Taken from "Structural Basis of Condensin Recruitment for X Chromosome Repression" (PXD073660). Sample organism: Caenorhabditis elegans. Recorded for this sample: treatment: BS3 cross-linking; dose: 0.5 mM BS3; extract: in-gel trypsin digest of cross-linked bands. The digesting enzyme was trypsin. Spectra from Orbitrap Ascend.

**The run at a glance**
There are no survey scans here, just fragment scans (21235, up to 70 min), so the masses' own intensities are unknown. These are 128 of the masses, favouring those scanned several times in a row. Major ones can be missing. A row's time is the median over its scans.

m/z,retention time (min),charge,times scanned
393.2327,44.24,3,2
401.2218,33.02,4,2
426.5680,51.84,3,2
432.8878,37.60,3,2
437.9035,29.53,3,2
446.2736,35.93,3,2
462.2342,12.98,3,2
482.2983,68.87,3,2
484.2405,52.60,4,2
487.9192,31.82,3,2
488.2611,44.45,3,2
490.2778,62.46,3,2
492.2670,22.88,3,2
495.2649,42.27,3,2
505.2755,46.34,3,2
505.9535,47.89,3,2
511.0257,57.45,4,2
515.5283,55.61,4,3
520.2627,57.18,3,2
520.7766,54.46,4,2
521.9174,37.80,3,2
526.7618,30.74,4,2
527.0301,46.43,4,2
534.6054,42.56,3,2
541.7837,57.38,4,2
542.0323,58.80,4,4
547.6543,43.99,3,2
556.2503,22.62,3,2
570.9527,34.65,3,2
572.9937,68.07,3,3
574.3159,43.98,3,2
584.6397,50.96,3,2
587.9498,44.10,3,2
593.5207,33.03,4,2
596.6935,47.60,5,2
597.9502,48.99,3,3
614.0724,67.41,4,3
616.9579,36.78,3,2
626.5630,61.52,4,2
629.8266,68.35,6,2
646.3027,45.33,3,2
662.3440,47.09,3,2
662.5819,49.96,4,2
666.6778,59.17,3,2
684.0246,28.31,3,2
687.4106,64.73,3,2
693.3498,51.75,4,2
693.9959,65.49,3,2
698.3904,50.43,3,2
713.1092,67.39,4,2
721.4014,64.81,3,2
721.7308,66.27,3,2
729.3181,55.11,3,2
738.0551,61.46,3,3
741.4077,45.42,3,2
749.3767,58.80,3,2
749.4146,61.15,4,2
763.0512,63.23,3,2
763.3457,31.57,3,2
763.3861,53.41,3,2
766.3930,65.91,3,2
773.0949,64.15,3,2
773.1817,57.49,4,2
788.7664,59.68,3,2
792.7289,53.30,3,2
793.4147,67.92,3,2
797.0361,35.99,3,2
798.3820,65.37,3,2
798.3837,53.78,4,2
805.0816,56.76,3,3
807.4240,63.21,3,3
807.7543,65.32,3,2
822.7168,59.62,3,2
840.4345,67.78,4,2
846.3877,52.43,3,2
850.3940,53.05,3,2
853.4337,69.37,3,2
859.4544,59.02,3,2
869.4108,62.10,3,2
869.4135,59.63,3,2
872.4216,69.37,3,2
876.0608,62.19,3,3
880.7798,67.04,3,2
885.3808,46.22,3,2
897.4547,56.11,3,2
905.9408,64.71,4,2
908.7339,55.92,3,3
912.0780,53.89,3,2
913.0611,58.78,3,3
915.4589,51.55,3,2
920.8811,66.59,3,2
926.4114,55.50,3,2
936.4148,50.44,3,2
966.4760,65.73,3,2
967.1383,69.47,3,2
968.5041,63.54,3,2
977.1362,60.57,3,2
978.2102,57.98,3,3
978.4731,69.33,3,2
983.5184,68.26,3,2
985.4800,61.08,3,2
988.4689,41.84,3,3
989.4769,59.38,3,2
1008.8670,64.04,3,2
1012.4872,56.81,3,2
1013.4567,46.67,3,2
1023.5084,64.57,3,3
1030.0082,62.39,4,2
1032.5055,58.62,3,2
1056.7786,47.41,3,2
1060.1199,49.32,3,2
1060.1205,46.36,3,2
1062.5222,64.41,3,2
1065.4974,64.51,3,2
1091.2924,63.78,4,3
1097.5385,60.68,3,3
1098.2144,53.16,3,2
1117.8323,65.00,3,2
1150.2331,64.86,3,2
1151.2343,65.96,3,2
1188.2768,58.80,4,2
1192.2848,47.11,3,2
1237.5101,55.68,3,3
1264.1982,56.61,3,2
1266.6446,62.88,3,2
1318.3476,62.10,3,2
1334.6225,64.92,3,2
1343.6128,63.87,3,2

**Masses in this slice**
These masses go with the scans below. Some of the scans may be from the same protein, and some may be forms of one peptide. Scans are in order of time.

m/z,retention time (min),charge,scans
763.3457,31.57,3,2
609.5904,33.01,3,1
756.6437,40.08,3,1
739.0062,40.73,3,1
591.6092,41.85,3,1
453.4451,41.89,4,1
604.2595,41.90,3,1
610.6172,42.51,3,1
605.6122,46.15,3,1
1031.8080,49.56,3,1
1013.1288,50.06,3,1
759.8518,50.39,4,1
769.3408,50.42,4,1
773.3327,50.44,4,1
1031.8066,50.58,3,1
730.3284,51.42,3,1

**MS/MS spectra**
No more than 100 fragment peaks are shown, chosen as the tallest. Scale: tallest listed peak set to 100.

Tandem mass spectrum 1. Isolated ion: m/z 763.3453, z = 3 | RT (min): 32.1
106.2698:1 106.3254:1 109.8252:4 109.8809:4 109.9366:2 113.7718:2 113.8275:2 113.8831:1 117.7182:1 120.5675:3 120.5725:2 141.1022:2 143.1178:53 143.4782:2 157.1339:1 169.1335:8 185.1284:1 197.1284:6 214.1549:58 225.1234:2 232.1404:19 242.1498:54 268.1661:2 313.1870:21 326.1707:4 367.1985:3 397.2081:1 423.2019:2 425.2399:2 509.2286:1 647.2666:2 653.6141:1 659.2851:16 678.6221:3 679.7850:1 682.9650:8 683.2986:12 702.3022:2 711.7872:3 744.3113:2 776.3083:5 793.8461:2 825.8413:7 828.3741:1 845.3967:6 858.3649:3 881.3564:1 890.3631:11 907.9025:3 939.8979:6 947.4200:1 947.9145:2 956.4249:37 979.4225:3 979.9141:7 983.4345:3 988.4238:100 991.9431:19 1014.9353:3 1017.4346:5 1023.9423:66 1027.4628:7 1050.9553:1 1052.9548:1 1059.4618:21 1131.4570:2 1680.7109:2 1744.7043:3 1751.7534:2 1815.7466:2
Hits:
  (cam)-LAAPVEVEEM(ox)EGDNNRNDGR (85%)
Source protein: Condensin complex subunit dpy-26 (dpy-26, G5EGE9)
Annotation:
mz,ion
143.1178,a1
169.1335,internal PV-CO
197.1284,internal PV
214.1549,a2
232.1404,y2
242.1498,b2
268.1661,internal APV
313.1870,b3
326.1707,internal PVE
397.2081,internal APVE
423.2019,y7++
425.2399,internal PVEV
509.2286,y9++
647.2666,y11++
659.2851,y17+++
679.7850,y12-CH4SO++
682.9650,y18+++
683.2986,y18+++ isotope
711.7872,y12++
744.3113,y13-CH4SO++
776.3083,y13++
793.8461,y14-CH4SO++
825.8413,y14++
828.3741,y7-NH3
845.3967,y7
858.3649,y15-CH4SO++
881.3564,y15-H2O++
890.3631,y15++
907.9025,y16-CH4SO++
939.8979,y16++
956.4249,y17-CH4SO++
979.4225,y17-H2O++
979.9141,y17-NH3++
988.4238,y17++
991.9431,y18-CH4SO++
1014.9353,y18-H2O++
1023.9423,y18++
1027.4628,y19-CH4SO++
1050.9553,y19-NH3++
1059.4618,y19++

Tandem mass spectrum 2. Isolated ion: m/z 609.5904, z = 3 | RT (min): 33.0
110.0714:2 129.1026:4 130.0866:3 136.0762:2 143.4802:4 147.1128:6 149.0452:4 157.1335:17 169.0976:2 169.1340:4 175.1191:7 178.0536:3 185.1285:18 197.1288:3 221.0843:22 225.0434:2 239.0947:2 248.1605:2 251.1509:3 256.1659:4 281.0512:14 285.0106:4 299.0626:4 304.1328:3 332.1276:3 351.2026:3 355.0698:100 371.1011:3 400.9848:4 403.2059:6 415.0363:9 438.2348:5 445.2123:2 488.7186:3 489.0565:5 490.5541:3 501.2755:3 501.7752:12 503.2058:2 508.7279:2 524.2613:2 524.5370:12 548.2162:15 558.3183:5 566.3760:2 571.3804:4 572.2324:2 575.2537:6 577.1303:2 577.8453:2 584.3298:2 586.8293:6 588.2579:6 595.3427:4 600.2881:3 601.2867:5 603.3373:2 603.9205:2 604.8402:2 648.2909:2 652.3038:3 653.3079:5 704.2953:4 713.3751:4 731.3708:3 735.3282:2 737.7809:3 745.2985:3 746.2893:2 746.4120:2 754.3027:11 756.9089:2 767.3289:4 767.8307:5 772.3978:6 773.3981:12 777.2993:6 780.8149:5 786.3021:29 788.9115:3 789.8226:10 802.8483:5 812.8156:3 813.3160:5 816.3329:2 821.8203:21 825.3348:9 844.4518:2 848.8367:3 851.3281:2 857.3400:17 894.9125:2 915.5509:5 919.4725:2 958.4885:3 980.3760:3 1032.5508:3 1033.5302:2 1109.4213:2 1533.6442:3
Hits:
  LAAPVEVEEM(ox)EGDNNR, carrying a calcium ion in place of two protons (+37.947 Da) at an undetermined site (90%)
Source protein: Condensin complex subunit dpy-26 (dpy-26, G5EGE9)
Annotation:
mz,ion
157.1335,a2
175.1191,y1
185.1285,b2
256.1659,b3
403.2059,y3
524.5370,y13+++
548.2162,y14+++
575.2537,y5
588.2579,p-CH4SO+++
603.9205,p-NH3+++
704.2953,y6
737.7809,y12++
754.3027,y13-CH4SO++
777.2993,y13-H2O++
786.3021,y13++
789.8226,y14-CH4SO++
812.8156,y14-H2O++
813.3160,y14-H2O++ isotope
821.8203,y14++
825.3348,y15-CH4SO++
851.3281,y7
857.3400,y15++
980.3760,y8
1109.4213,y9

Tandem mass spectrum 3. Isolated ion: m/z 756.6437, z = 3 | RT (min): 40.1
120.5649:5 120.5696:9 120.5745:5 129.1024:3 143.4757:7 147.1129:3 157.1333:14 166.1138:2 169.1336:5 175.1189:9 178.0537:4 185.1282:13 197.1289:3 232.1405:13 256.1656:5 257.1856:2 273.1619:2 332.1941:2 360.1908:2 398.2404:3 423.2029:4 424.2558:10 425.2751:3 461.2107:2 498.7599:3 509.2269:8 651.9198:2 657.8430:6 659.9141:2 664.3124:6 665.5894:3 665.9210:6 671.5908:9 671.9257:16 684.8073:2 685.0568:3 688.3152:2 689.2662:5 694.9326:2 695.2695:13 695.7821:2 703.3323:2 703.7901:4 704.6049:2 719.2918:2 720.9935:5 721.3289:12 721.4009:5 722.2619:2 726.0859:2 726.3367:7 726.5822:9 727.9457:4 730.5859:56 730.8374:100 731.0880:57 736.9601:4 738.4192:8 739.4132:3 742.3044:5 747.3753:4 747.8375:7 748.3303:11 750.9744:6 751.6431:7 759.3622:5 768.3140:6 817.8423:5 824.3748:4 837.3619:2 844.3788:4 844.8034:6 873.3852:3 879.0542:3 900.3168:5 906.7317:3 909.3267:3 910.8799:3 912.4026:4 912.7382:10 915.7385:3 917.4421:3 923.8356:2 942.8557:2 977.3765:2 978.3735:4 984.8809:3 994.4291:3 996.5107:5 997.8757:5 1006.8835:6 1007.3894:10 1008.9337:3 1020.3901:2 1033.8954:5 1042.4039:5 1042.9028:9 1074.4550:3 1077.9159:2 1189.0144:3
Against scan 1, this peptide measures about 20.10 Da lighter. Recurring here: scan 1's y2, y7++ and y9++.
Hits:
  LAAPVEVEEMEGDNNRNDGR and an iron(III) ion in place of three protons (+52.911 Da), position not fixed by the fragments (90%)
Source protein: Condensin complex subunit dpy-26 (dpy-26, G5EGE9)
Annotation:
mz,ion
157.1333,a2
175.1189,y1
185.1282,b2
232.1405,y2
256.1656,b3
423.2029,y7++
461.2107,y4
509.2269,y9++
671.5908,y17+++
671.9257,y17+++ isotope
695.2695,y12-NH3++
703.7901,y12++
750.9744,p-NH3+++
768.3140,y13++
817.8423,y14++
900.3168,y15-NH3++
997.8757,y17-H2O++
1006.8835,y17++
1007.3894,y17++ isotope
1033.8954,y18-NH3++
1042.4039,y18++
1042.9028,y18++ isotope
1077.9159,y19++

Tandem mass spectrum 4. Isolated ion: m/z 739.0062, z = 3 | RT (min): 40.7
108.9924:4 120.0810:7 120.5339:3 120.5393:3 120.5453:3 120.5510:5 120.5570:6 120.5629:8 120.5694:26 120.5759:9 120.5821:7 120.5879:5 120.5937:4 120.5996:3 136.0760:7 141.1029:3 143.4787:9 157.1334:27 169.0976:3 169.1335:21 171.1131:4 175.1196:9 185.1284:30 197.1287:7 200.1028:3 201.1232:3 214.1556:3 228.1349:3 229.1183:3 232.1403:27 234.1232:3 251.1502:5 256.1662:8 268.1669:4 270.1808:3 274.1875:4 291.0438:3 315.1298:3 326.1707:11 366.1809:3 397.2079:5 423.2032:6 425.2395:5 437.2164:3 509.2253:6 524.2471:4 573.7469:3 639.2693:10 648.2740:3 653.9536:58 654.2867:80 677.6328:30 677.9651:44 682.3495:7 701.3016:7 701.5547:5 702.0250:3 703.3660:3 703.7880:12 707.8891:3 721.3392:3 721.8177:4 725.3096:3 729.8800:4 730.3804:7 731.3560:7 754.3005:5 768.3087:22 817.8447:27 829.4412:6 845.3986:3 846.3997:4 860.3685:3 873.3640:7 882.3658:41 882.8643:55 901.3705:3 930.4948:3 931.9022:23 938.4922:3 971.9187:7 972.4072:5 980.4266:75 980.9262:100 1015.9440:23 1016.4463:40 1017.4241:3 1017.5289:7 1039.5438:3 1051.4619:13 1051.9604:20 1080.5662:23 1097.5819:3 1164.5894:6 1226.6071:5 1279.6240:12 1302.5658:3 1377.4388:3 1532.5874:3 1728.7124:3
Relative to scan 3, the neutral mass is about 52.91 Da lighter. Recurring here: scan 3's b3, y1, y2, y7++, y9++, y12++, y13++ and y14++. Moved by the same mass, divided by the ion's charge: that scan's y17++ to 980.4266, y17+++ to 653.9536, y18++ to 1015.9440, y19++ to 1051.4619.
Hits:
  LAAPVEVEEMEGDNNRNDGR (99%)
Source protein: Condensin complex subunit dpy-26 (dpy-26, G5EGE9)
Annotation:
mz,ion
157.1334,a2
175.1196,y1
185.1284,b2
232.1403,y2
256.1662,b3
268.1669,internal APV
326.1707,internal PVE
366.1809,y6++
397.2079,internal APVE
423.2032,y7++
425.2395,internal PVEV
509.2253,y9++
573.7469,y10++
639.2693,y11++
653.9536,y17+++
654.2867,y17+++ isotope
677.6328,y18+++
677.9651,y18+++ isotope
703.7880,y12++
731.3560,y6
768.3087,y13++
817.8447,y14++
845.3986,y7
873.3640,y15-H2O++
882.3658,y15++
882.8643,y15++ isotope
931.9022,y16++
938.4922,b9
971.9187,y17-NH3++
980.4266,y17++
980.9262,y17++ isotope
1015.9440,y18++
1016.4463,y18++ isotope
1051.4619,y19++
1051.9604,y19++ isotope

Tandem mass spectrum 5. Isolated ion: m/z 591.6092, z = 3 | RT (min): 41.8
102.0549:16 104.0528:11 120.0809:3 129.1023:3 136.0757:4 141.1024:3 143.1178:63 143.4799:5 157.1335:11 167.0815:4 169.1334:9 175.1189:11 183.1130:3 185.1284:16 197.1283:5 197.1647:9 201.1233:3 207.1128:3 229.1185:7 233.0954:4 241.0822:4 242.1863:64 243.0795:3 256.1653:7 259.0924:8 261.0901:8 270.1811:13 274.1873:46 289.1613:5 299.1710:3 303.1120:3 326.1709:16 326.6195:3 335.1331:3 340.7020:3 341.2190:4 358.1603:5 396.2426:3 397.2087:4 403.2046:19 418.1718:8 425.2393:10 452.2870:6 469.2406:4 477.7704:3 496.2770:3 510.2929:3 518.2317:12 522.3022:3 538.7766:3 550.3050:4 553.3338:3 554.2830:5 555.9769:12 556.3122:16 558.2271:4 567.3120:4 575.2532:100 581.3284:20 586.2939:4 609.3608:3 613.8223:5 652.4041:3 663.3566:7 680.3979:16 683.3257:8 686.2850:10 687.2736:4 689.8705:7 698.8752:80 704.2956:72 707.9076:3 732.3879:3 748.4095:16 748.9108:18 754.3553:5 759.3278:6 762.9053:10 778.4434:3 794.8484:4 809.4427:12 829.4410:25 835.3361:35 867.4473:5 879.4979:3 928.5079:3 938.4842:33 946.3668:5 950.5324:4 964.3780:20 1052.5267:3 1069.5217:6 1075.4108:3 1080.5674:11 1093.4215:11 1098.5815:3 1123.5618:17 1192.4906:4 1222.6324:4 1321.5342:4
Against scan 4, the neutral mass is about 442.19 Da lighter. Recurring here: scan 4's b2, b3, b9 and y1. Shifted by that mass, divided by the ion's charge: that scan's y6 to 289.1613 (y2 here), y7 to 403.2046 (y3 here), y11++ to 418.1718 (y7++ here), y17++ to 759.3278 (y13++ here), y18++ to 794.8484 (y14++ here).
Hits:
  LAAPVEVEEMEGDNNR (99%)
Source protein: Condensin complex subunit dpy-26 (dpy-26, G5EGE9)
Annotation:
mz,ion
102.0549,Imm-E
104.0528,Imm-M
157.1335,a2
169.1334,internal PV-CO
175.1189,y1
185.1284,b2
197.1283,internal PV
201.1233,internal VE-CO
229.1185,internal VE
233.0954,internal EM-CO
241.0822,internal EE-H2O
243.0795,internal EM-H2O
256.1653,b3
259.0924,internal EE
261.0901,internal EM
289.1613,y2
326.1709,internal PVE
358.1603,internal EVE
397.2087,internal APVE
403.2046,y3
418.1718,y7++
425.2393,internal PVEV
452.2870,b5
518.2317,y4
553.3338,a6
554.2830,internal PVEVE
558.2271,y5-NH3
575.2532,y5
581.3284,b6
652.4041,a7
680.3979,b7
683.3257,internal PVEVEE
686.2850,y6-H2O
687.2736,y6-NH3
704.2956,y6
759.3278,y13++
794.8484,y14++
809.4427,b8
835.3361,y7
938.4842,b9
946.3668,y8-H2O
964.3780,y8
1069.5217,b10
1075.4108,y9-H2O
1093.4215,y9
1192.4906,y10
1321.5342,y11

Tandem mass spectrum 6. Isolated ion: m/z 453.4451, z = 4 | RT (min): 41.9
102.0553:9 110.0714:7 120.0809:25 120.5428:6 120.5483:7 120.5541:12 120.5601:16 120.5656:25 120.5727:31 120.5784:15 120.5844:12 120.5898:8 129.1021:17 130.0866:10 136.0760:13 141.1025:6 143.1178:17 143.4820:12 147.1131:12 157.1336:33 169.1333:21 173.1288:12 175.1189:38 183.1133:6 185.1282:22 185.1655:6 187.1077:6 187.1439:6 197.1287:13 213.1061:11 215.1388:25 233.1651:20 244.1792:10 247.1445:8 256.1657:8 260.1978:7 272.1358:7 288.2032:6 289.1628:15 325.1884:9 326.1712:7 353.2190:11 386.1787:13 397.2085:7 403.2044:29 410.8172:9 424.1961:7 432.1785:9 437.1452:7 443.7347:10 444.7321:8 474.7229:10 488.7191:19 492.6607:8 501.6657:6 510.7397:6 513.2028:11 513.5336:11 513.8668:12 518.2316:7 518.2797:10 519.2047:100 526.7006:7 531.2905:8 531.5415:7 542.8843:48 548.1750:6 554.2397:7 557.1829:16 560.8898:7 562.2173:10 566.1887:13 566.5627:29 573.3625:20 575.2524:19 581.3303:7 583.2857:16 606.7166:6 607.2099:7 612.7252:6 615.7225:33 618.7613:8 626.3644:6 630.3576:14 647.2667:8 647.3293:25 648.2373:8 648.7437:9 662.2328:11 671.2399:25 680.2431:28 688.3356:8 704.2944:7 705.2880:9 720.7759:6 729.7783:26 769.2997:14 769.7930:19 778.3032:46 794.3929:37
Compared with scan 2, this peptide measures about 16.00 Da lighter. The peaks in common include scan 2's b2, b3, y1, y3, y5 and y6. Shifted by that mass, divided by the ion's charge: scan 2's y12++ to 729.7783, y13++ to 778.3032.
Hits:
  LAAPVEVEEMEGDNNR and a calcium ion in place of two protons (+37.947 Da), position not fixed by the fragments (90%)
Source protein: Condensin complex subunit dpy-26 (dpy-26, G5EGE9)
Annotation:
mz,ion
102.0553,Imm-E
157.1336,a2
175.1189,y1
185.1282,b2
256.1657,b3
272.1358,y2-NH3
289.1628,y2
326.1712,internal PVE
353.2190,b4
386.1787,y3-NH3
397.2085,internal APVE
403.2044,y3
492.6607,y8-H2O++
501.6657,y8++
518.2316,y4
557.1829,y9-H2O++
566.1887,y9++
575.2524,y5
581.3303,b6
606.7166,y10-H2O++
607.2099,y10-NH3++
615.7225,y10++
671.2399,y11-H2O++
680.2431,y11++
704.2944,y6
720.7759,y12-H2O++
729.7783,y12++
769.2997,y13-H2O++
769.7930,y13-NH3++
778.3032,y13++

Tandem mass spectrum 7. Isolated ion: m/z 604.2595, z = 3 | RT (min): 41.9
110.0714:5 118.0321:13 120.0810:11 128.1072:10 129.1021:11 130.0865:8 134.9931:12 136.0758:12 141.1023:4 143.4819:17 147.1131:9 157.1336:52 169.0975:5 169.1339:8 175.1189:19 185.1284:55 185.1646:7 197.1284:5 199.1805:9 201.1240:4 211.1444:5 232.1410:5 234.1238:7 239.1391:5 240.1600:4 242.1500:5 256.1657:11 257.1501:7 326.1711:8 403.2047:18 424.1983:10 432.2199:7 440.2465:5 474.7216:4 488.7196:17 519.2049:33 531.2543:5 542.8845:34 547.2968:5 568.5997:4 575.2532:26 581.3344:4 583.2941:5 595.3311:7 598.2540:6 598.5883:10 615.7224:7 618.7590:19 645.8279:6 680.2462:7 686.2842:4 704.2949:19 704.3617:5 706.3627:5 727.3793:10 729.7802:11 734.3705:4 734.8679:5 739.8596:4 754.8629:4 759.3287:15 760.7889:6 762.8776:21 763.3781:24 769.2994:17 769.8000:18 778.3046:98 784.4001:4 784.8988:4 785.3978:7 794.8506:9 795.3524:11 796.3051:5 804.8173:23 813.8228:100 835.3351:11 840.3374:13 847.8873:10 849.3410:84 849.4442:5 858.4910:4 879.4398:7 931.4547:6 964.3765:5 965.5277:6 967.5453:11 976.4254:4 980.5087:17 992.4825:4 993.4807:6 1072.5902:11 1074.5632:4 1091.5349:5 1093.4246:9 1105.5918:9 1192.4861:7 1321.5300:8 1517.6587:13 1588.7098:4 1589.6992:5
Compared with scan 5, the neutral mass is about 37.95 Da heavier. Recurring here: that scan's y1, y3, y5, y6, y7, y8, y9 and y10. Moved by the same mass, divided by the ion's charge: scan 5's y13++ to 778.3046, y14++ to 813.8228.
Hits:
  LAAPVEVEEMEGDNNR and a potassium ion in place of a proton (+37.956 Da), position not fixed by the fragments (90%)
Source protein: Condensin complex subunit dpy-26 (dpy-26, G5EGE9)
Annotation:
mz,ion
141.1023,internal AP-CO
157.1336,a2
169.0975,internal AP
169.1339,internal PV-CO
175.1189,y1
185.1284,b2
197.1284,internal PV
256.1657,b3
403.2047,y3
519.2049,y13+++
542.8845,y14+++
575.2532,y5
598.2540,p-H2O+++
598.5883,p-NH3+++
680.2462,y11++
686.2842,y6-H2O
704.2949,y6
729.7802,y12++
769.2994,y13-H2O++
769.8000,y13-NH3++
778.3046,y13++
804.8173,y14-H2O++
813.8228,y14++
835.3351,y7
840.3374,y15-H2O++
849.3410,y15++
964.3765,y8
1093.4246,y9
1192.4861,y10

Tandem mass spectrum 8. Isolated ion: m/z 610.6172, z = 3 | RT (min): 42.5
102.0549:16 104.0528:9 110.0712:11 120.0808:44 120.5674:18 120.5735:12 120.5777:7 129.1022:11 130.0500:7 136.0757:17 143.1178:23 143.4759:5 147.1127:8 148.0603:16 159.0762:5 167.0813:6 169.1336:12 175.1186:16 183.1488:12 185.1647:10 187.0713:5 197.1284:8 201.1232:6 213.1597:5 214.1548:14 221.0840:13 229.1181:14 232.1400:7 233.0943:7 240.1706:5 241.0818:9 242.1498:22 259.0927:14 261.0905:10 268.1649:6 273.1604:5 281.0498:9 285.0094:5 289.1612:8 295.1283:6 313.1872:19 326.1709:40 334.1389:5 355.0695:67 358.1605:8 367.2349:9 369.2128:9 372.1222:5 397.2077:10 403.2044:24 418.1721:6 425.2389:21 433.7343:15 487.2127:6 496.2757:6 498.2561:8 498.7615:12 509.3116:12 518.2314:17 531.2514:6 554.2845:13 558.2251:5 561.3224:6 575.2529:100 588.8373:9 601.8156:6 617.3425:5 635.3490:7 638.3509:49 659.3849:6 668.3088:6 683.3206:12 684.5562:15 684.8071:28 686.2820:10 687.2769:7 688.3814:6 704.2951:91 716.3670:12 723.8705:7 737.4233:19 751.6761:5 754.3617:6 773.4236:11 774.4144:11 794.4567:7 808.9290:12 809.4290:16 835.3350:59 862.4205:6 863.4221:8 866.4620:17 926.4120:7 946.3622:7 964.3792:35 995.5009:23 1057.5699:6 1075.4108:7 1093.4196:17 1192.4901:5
Relative to scan 5, this peptide measures about 57.02 Da heavier. Shared peaks include scan 5's y4, y5, y6, y7, y7++, y8, y9 and y10. Shifted by that mass: that scan's b2 to 242.1498, b3 to 313.1872, b5 to 509.3116, b6 to 638.3509, b7 to 737.4233.
Hits:
  (cam)-LAAPVEVEEMEGDNNR (55%)
Source protein: Condensin complex subunit dpy-26 (dpy-26, G5EGE9), if the peptide is right
Annotation:
mz,ion
102.0549,Imm-E
104.0528,Imm-M
143.1178,a1
159.0762,internal EG-CO
169.1336,internal PV-CO
175.1186,y1
187.0713,internal EG
197.1284,internal PV
201.1232,internal VE-CO
214.1548,a2
229.1181,internal VE
233.0943,internal EM-CO
241.0818,internal EE-H2O
242.1498,b2
259.0927,internal EE
261.0905,internal EM
268.1649,internal APV
289.1612,y2
313.1872,b3
326.1709,internal PVE
358.1605,internal EVE
397.2077,internal APVE
403.2044,y3
418.1721,y7++
425.2389,internal PVEV
509.3116,b5
518.2314,y4
554.2845,internal PVEVE
558.2251,y5-NH3
575.2529,y5
638.3509,b6
683.3206,internal PVEVEE
686.2820,y6-H2O
704.2951,y6
737.4233,b7
835.3350,y7
866.4620,b8
946.3622,y8-H2O
964.3792,y8
995.5009,b9
1075.4108,y9-H2O
1093.4196,y9
1192.4901,y10

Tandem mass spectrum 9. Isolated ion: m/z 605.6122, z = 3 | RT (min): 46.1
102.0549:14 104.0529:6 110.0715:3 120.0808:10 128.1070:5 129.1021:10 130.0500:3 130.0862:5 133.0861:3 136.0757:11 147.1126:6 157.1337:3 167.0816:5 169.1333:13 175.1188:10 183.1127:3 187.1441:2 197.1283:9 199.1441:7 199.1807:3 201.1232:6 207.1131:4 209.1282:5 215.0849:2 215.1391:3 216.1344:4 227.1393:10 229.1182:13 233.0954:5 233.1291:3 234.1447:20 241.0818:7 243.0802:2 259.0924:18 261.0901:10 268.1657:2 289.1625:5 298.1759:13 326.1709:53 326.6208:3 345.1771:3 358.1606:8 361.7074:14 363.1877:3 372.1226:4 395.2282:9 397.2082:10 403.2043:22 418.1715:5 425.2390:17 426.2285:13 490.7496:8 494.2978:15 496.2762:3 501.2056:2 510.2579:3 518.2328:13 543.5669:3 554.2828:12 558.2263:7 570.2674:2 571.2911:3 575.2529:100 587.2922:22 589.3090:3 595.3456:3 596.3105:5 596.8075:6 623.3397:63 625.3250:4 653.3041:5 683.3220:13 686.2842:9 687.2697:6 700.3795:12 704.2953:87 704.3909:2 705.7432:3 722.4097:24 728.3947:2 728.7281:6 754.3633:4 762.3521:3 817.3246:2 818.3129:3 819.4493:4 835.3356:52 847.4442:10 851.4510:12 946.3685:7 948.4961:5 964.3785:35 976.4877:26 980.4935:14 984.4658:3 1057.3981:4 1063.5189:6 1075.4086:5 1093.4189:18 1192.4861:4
Compared with scan 5, the neutral mass is about 42.01 Da heavier. Recurring here: that scan's y4, y5, y6, y7, y7++, y8, y9 and y10. Moved by the same mass: that scan's b2 to 227.1393, b3 to 298.1759, b5 to 494.2978, b6 to 623.3397, b7 to 722.4097.
Hits:
  (ac)-LAAPVEVEEMEGDNNR (80%)
Source protein: Condensin complex subunit dpy-26 (dpy-26, G5EGE9), if the peptide is right
Annotation:
mz,ion
102.0549,Imm-E
104.0529,Imm-M
128.1070,a1
169.1333,internal PV-CO
175.1188,y1
197.1283,internal PV
199.1441,a2
201.1232,internal VE-CO
209.1282,b2-H2O
227.1393,b2
229.1182,internal VE
233.0954,internal EM-CO
241.0818,internal EE-H2O
243.0802,internal EM-H2O
259.0924,internal EE
261.0901,internal EM
268.1657,internal APV
289.1625,y2
298.1759,b3
326.1709,internal PVE
358.1606,internal EVE
395.2282,b4
397.2082,internal APVE
403.2043,y3
418.1715,y7++
425.2390,internal PVEV
494.2978,b5
501.2056,y4-NH3
518.2328,y4
554.2828,internal PVEVE
558.2263,y5-NH3
575.2529,y5
595.3456,a6
623.3397,b6
683.3220,internal PVEVEE
686.2842,y6-H2O
687.2697,y6-NH3
704.2953,y6
704.3909,b7-H2O
722.4097,b7
817.3246,y7-H2O
818.3129,y7-NH3
835.3356,y7
851.4510,b8
946.3685,y8-H2O
964.3785,y8
980.4935,b9
1075.4086,y9-H2O
1093.4189,y9
1192.4861,y10

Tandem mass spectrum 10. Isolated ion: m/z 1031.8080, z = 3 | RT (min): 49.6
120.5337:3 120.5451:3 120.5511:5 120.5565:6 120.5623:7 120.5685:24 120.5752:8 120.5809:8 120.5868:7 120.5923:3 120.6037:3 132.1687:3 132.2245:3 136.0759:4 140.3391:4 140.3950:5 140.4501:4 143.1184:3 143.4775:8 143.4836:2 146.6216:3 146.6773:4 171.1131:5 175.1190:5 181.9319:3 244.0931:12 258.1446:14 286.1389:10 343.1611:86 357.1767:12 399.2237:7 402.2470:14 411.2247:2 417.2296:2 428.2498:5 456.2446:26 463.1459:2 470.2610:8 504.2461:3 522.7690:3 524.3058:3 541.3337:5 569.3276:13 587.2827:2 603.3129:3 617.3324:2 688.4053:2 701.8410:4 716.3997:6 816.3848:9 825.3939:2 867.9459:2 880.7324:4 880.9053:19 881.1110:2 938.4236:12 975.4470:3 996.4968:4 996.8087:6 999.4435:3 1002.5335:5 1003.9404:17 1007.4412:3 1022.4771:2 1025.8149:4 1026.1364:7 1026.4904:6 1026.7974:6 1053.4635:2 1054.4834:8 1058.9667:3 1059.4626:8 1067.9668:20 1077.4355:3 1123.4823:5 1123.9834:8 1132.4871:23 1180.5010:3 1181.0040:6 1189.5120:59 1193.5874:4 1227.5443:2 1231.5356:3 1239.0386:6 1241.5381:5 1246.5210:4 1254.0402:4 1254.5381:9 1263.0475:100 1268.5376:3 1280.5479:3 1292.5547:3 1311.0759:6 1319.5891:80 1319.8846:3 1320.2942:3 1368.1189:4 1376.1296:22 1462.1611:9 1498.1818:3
Hits:
  VAD(cam)ILFNEQMDETEVEERNEQDVQR (75%)
  (cam)-VADILFNEQMDETEVEERNEQDVQR (15%)
Too few site-determining ions to place the modification firmly.
Source protein: Condensin complex subunit dpy-26 (dpy-26, G5EGE9)
Annotation, taking the likeliest candidate:
mz,ion
143.1184,a2
171.1131,b2
175.1190,y1
244.0931,internal AD(cam)
258.1446,internal D(cam)I-CO
286.1389,internal D(cam)I
343.1611,b3
357.1767,internal AD(cam)I
399.2237,internal D(cam)IL
402.2470,y3
428.2498,a4
456.2446,b4
470.2610,internal AD(cam)IL
504.2461,internal LFNE
522.7690,y8++
541.3337,a5
569.3276,b5
587.2827,y9++
688.4053,a6
716.3997,b6
816.3848,y13++
880.9053,y14++
938.4236,y15++
1003.9404,y16++
1025.8149,p-H2O+++
1026.1364,p-NH3+++
1058.9667,y17-H2O++
1059.4626,y17-NH3++
1067.9668,y17++
1123.4823,y18-H2O++
1123.9834,y18-NH3++
1132.4871,y18++
1180.5010,y19-H2O++
1181.0040,y19-NH3++
1189.5120,y19++
1254.0402,y20-H2O++
1254.5381,y20-NH3++
1263.0475,y20++
1280.5479,b21-NH3++
1311.0759,y21-NH3++
1319.5891,y21++
1376.1296,y22++
1462.1611,y23++

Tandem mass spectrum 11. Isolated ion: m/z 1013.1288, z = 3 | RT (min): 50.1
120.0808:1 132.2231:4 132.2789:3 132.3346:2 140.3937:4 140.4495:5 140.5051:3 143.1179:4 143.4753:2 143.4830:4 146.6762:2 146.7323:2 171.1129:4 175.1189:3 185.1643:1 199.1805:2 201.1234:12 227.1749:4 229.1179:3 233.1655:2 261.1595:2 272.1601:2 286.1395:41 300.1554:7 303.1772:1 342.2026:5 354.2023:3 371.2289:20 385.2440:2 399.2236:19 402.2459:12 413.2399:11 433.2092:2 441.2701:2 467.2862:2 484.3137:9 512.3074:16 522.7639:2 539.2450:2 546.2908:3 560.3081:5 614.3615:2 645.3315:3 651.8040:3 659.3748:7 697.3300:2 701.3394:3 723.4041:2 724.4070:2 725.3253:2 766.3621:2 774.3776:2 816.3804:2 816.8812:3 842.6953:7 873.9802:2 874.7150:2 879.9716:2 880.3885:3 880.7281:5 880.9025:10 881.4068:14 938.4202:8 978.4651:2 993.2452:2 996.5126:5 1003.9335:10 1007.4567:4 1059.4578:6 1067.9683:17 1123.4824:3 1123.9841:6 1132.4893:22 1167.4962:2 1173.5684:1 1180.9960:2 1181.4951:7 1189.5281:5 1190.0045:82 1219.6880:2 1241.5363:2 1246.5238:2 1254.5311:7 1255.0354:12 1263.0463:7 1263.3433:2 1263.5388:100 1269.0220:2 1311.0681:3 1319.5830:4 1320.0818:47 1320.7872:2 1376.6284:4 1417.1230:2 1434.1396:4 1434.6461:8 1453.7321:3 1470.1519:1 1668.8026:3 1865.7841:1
Hits:
  VADILFN(deam)EQMDETEVEERNEQDVQR (99%)
Source protein: Condensin complex subunit dpy-26 (dpy-26, G5EGE9)
Annotation:
mz,ion
120.0808,Imm-F
143.1179,a2
171.1129,b2
175.1189,y1
199.1805,internal IL-CO
201.1234,internal DI-CO
227.1749,internal IL
229.1179,internal DI
233.1655,internal LF-CO
261.1595,internal LF
286.1395,b3
300.1554,internal ADI
303.1772,y2
342.2026,internal DIL
371.2289,a4
399.2236,b4
402.2459,y3
413.2399,internal ADIL
484.3137,a5
512.3074,b5
522.7639,y8++
645.3315,y5
651.8040,y10++
659.3748,b6
701.3394,y11++
774.3776,y6
816.3804,y13++
816.8812,y13++ isotope
880.9025,y14++
881.4068,y14++ isotope
938.4202,y15++
1003.9335,y16++
1007.4567,p-NH3+++
1059.4578,y17-NH3++
1067.9683,y17++
1123.9841,b19-NH3++
1173.5684,y9
1180.9960,y19-H2O++
1181.4951,y19-NH3++
1190.0045,y19++
1254.5311,y20-H2O++
1255.0354,y20-NH3++
1263.5388,y20++
1311.0681,y21-H2O++
1320.0818,y21++
1376.6284,y22++
1434.1396,y23++
1434.6461,y23++ isotope

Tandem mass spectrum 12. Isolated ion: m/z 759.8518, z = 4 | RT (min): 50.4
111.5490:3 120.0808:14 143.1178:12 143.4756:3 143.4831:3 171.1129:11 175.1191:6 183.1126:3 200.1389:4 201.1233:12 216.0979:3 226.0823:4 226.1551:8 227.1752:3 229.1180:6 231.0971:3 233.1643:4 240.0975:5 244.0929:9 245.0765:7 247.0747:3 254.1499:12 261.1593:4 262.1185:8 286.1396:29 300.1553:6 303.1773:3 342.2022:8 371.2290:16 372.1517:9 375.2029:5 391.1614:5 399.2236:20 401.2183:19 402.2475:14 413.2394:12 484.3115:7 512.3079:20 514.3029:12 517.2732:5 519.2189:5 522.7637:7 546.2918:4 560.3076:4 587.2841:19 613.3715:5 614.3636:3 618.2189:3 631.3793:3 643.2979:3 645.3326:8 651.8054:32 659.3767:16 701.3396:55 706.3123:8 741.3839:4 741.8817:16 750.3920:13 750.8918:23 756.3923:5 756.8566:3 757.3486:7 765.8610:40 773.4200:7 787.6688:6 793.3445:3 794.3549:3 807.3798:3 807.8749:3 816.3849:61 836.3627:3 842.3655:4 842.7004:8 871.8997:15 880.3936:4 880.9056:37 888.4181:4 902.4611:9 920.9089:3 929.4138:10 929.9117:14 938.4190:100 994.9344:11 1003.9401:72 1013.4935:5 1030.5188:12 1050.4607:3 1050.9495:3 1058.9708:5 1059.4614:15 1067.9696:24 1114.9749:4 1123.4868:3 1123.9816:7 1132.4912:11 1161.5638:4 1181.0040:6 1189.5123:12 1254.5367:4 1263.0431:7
Against scan 11, the neutral mass is about 0.99 Da lighter. Recurring here: scan 11's y8++, y10++, y11++, y13++, y14++, y15++, y16++ and y17++. Moved by the same mass, divided by the ion's charge: scan 11's y19++ to 1189.5123, y20++ to 1263.0431.
Hits:
  VADILFNEQMDETEVEERNEQDVQR (99%)
Source protein: Condensin complex subunit dpy-26 (dpy-26, G5EGE9)
Annotation:
mz,ion
120.0808,Imm-F
143.1178,a2
171.1129,b2
175.1191,y1
201.1233,internal DI-CO
216.0979,internal NE-CO
226.0823,internal NE-H2O
227.1752,internal IL
229.1180,internal DI
231.0971,internal ET
233.1643,internal LF-CO
244.0929,internal NE
245.0765,internal DE
247.0747,internal MD
261.1593,internal LF
262.1185,internal FN
286.1396,b3
300.1553,internal ADI
303.1773,y2
342.2022,internal DIL
371.2290,a4
372.1517,internal NEQ
375.2029,internal LFN
391.1614,internal FNE
399.2236,b4
402.2475,y3
413.2394,internal ADIL
484.3115,a5
512.3079,b5
517.2732,y4
519.2189,internal FNEQ
522.7637,y8++
587.2841,y9++
631.3793,a6
643.2979,y10-NH3++
645.3326,y5
651.8054,y10++
659.3767,b6
701.3396,y11++
756.3923,b7-NH3
756.8566,y12-H2O++
757.3486,y6-NH3
765.8610,y12++
773.4200,b7
793.3445,y19+++
807.3798,y13-H2O++
807.8749,y13-NH3++
816.3849,y13++
842.3655,y20+++
842.7004,y20+++ isotope
871.8997,y14-H2O++
880.9056,y14++
888.4181,y7
902.4611,b8
929.4138,y15-H2O++
929.9117,y15-NH3++
938.4190,y15++
994.9344,y16-H2O++
1003.9401,y16++
1013.4935,b9-NH3
1030.5188,b9
1058.9708,y17-H2O++
1059.4614,y17-NH3++
1067.9696,y17++
1123.9816,y18-NH3++
1132.4912,y18++
1161.5638,b10
1181.0040,y19-NH3++
1189.5123,y19++
1254.5367,y20-NH3++
1263.0431,y20++

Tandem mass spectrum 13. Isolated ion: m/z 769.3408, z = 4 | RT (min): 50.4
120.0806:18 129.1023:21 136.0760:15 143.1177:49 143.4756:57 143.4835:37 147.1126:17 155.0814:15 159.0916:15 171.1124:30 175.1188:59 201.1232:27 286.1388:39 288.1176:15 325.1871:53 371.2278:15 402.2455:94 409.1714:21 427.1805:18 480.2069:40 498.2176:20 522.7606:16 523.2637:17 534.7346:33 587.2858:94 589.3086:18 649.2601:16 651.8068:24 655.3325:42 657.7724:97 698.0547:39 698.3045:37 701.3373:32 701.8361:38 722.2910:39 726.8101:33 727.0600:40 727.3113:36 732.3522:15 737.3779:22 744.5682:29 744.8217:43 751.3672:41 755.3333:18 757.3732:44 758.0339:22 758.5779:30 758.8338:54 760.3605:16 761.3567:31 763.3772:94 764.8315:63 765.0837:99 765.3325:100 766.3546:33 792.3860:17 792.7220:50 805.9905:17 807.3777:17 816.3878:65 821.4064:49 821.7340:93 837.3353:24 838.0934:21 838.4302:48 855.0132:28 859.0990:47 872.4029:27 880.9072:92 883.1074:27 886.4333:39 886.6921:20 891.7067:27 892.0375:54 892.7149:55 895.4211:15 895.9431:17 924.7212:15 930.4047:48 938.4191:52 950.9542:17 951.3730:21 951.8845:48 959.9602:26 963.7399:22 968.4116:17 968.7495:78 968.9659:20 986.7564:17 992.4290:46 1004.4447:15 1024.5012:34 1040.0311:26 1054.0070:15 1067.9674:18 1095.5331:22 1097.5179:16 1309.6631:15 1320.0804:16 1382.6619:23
Against scan 12, the neutral mass is about 37.96 Da heavier. The peaks in common include that scan's y8++, y9++, y10++, y11++, y13++, y14++, y15++ and y17++. Moved by the same mass, divided by the ion's charge: that scan's y19+++ to 805.9905, y20+++ to 855.0132.
Hits:
  VADILFNEQMDETEVEERNEQDVQR plus a potassium ion in place of a proton (+37.956 Da), site not determined (90%)
Source protein: Condensin complex subunit dpy-26 (dpy-26, G5EGE9)
Annotation:
mz,ion
120.0806,Imm-F
143.1177,a2
171.1124,b2
175.1188,y1
286.1388,b3
402.2455,y3
522.7606,y8++
523.2637,y8++ isotope
587.2858,y9++
651.8068,y10++
698.0547,y22++++
698.3045,y22++++ isotope
701.3373,y11++
701.8361,y11++ isotope
726.8101,y23++++
727.0600,y23++++ isotope
727.3113,y23++++ 2nd isotope
744.5682,y24++++
744.8217,y24++++ isotope
764.8315,p-H2O++++
765.0837,p-NH3++++
765.3325,p-NH3++++ isotope
805.9905,y19+++
807.3777,y13-H2O++
816.3878,y13++
855.0132,y20+++
872.4029,y14-NH3++
880.9072,y14++
892.7149,y21+++
930.4047,y22+++
938.4191,y15++
968.7495,y23+++
992.4290,y24+++
1067.9674,y17++

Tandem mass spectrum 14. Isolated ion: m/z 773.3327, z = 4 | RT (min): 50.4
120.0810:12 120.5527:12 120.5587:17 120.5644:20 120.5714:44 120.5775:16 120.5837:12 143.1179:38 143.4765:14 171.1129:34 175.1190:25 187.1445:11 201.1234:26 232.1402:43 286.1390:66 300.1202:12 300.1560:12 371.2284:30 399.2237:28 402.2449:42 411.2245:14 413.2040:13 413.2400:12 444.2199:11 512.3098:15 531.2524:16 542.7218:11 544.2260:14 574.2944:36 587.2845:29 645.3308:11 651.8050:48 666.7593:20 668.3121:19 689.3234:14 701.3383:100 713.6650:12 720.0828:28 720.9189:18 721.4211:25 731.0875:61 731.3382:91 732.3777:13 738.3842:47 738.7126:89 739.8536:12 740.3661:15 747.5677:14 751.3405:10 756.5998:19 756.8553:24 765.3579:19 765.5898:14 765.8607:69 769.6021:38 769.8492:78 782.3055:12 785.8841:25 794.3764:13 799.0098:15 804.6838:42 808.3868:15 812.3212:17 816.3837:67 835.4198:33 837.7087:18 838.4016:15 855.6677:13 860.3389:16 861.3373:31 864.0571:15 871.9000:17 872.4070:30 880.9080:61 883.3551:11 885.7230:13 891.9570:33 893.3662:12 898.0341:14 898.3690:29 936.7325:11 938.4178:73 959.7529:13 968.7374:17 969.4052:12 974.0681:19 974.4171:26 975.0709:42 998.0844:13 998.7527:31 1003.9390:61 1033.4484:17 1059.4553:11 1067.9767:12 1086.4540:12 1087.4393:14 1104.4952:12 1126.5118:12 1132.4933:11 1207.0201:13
Compared with scan 12, this peptide measures about 53.92 Da heavier. The peaks in common include that scan's y5, y9++, y10++, y11++, y12++, y13++, y14++ and y15++. Moved by the same mass, divided by the ion's charge: scan 12's y20+++ to 860.3389.
Hits:
  VADILFNEQM(ox)DETEVEERNEQDVQR plus a calcium ion in place of two protons (+37.947 Da), site not determined (90%)
Source protein: Condensin complex subunit dpy-26 (dpy-26, G5EGE9)
Annotation:
mz,ion
120.0810,Imm-F
143.1179,a2
171.1129,b2
175.1190,y1
286.1390,b3
300.1560,internal ADI
371.2284,a4
399.2237,b4
402.2449,y3
413.2400,internal ADIL
512.3098,b5
587.2845,y9++
645.3308,y5
651.8050,y10++
701.3383,y11++
756.8553,y12-H2O++
765.8607,y12++
816.3837,y13++
860.3389,y20+++
871.9000,y14-H2O++
872.4070,y14-H2O++ isotope
880.9080,y14++
898.0341,y21+++
898.3690,y21+++ isotope
938.4178,y15++
974.0681,y23+++

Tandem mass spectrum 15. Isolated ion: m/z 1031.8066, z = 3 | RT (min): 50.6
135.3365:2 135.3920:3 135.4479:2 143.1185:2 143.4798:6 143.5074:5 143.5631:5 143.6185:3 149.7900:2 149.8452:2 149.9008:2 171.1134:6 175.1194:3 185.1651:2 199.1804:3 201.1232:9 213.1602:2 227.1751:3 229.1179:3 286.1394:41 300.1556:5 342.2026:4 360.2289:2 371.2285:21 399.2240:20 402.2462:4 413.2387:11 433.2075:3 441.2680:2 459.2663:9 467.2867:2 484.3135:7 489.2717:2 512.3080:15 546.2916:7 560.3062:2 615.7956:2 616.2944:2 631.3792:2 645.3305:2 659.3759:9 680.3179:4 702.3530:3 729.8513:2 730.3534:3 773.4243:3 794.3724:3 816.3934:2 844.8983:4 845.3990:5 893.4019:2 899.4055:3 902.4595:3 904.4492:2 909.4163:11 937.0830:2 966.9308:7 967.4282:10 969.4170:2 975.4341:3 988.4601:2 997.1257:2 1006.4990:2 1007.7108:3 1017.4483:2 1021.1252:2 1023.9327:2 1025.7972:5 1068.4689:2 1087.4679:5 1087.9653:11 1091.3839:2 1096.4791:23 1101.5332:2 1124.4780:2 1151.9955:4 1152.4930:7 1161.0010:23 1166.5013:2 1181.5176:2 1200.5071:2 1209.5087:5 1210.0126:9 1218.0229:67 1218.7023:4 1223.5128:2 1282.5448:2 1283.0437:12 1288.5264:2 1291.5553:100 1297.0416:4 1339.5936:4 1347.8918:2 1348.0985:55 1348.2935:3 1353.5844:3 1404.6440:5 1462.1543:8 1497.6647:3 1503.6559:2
Hits:
  VADILFNEQMDETEVEERNEQD(cam)VQR (35%)
  VADILFNEQMDETEVEERNE(cam)QDVQR (30%)
  VADILFNEQMDETEVEE(cam)RNEQDVQR (10%)
Too few site-determining ions to place the modification firmly.
Source protein: Condensin complex subunit dpy-26 (dpy-26, G5EGE9), if the peptide is right
Annotation, taking the likeliest candidate:
mz,ion
143.1185,a2
171.1134,b2
175.1194,y1
199.1804,internal IL-CO
201.1232,internal DI-CO
227.1751,internal IL
229.1179,internal DI
286.1394,b3
300.1556,internal ADI
342.2026,internal DIL
371.2285,a4
399.2240,b4
402.2462,y3
413.2387,internal ADIL
484.3135,a5
489.2717,internal DILF
512.3080,b5
615.7956,y9++
616.2944,y9++ isotope
631.3792,a6
659.3759,b6
680.3179,y10++
702.3530,y5
729.8513,y11++
730.3534,y11++ isotope
773.4243,b7
794.3724,y12++
844.8983,y13++
845.3990,y13++ isotope
902.4595,b8
909.4163,y14++
966.9308,y15++
967.4282,y15++ isotope
1023.9327,y16-NH3++
1025.7972,p-H2O+++
1087.4679,y17-H2O++
1087.9653,y17-NH3++
1096.4791,y17++
1101.5332,y8
1151.9955,y18-H2O++
1152.4930,y18-NH3++
1161.0010,y18++
1209.5087,y19-NH3++
1210.0126,y19-NH3++ isotope
1218.0229,y19++
1282.5448,y20-H2O++
1283.0437,y20-NH3++
1291.5553,y20++
1339.5936,y21-NH3++
1348.0985,y21++
1404.6440,y22++
1462.1543,y23++
1497.6647,y24++

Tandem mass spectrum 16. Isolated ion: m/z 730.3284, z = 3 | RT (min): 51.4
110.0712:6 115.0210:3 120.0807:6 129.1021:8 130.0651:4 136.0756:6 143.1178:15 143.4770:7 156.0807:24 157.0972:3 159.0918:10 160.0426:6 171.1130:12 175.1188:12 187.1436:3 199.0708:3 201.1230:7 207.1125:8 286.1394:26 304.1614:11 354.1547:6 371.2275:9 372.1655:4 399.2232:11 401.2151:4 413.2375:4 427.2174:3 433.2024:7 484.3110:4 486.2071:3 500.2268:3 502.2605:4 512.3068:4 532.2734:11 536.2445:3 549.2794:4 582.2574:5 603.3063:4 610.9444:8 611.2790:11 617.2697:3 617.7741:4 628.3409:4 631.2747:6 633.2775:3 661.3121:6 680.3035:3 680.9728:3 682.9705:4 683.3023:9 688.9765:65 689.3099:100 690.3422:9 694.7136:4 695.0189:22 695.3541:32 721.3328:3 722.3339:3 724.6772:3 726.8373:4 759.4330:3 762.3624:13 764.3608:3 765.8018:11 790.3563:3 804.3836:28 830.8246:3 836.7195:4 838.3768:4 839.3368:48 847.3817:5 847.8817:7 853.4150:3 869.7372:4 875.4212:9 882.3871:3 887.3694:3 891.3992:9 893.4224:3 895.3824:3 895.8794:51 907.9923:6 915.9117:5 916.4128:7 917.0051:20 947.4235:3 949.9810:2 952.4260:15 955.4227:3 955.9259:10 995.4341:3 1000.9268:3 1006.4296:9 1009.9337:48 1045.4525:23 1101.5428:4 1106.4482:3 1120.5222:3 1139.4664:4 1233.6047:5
Relative to scan 12, this peptide measures about 847.41 Da lighter. The peaks in common include that scan's b2, b3, b4, b5 and y1. Moved by the same mass, divided by the ion's charge: scan 12's y19++ to 765.8018 (y12++ here), y20++ to 839.3368 (y13++ here).
Hits:
  VADILFNEQMDETEVEER and a sodium ion in place of a proton (+21.982 Da), position not fixed by the fragments (90%)
Source protein: Condensin complex subunit dpy-26 (dpy-26, G5EGE9)
Annotation:
mz,ion
120.0807,Imm-F
143.1178,a2
171.1130,b2
175.1188,y1
286.1394,b3
304.1614,y2
371.2275,a4
399.2232,b4
413.2375,internal ADIL
433.2024,y3
484.3110,a5
512.3068,b5
532.2734,y4
661.3121,y5
762.3624,y6
765.8018,y12++
830.8246,y13-NH3++
839.3368,y13++
887.3694,y14-NH3++
891.3992,y7
895.8794,y14++
952.4260,y15++
1000.9268,y16-H2O++
1006.4296,y8
1009.9337,y16++
1045.4525,y17++

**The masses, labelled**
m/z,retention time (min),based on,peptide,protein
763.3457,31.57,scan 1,(cam)-LAAPVEVEEM(ox)EGDNNRNDGR,dpy-26
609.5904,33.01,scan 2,"LAAPVEVEEM(ox)EGDNNR, carrying a calcium ion in place of two protons (+37.947 Da) at an undetermined site",dpy-26
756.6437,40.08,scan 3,LAAPVEVEEMEGDNNRNDGR + an iron(III) ion in place of three protons (+52.911 Da) (site open),dpy-26
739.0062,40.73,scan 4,LAAPVEVEEMEGDNNRNDGR,dpy-26
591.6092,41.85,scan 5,LAAPVEVEEMEGDNNR,dpy-26
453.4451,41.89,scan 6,LAAPVEVEEMEGDNNR with a calcium ion in place of two protons (+37.947 Da); the site is not settled,dpy-26
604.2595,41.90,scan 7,LAAPVEVEEMEGDNNR with a potassium ion in place of a proton (+37.956 Da); the site is not settled,dpy-26
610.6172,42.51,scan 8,(cam)-LAAPVEVEEMEGDNNR (uncertain),"dpy-26, if the peptide is right"
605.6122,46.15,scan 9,(ac)-LAAPVEVEEMEGDNNR (uncertain),"dpy-26, if the peptide is right"
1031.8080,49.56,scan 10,VAD(cam)ILFNEQMDETEVEERNEQDVQR (site uncertain),dpy-26
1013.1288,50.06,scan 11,VADILFN(deam)EQMDETEVEERNEQDVQR,dpy-26
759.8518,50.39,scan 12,VADILFNEQMDETEVEERNEQDVQR,dpy-26
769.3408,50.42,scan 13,"VADILFNEQMDETEVEERNEQDVQR, carrying a potassium ion in place of a proton (+37.956 Da) at an undetermined site",dpy-26
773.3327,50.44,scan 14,"VADILFNEQM(ox)DETEVEERNEQDVQR plus a calcium ion in place of two protons (+37.947 Da), site not determined",dpy-26
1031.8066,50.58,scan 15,VADILFNEQMDETEVEERNEQD(cam)VQR (only a guess),"dpy-26, if the peptide is right"
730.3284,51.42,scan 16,VADILFNEQMDETEVEER with a sodium ion in place of a proton (+21.982 Da) (unlocalised),dpy-26

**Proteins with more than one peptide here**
- Scans 1, 2, 3, 4, 5, 6, 7, 10, 11, 12, 13, 14 and 16: 4 peptides of Condensin complex subunit dpy-26 (dpy-26, G5EGE9). These scans cover residues 665-709 of its 1263 residues. Scans 8, 9 and 15 may belong here too.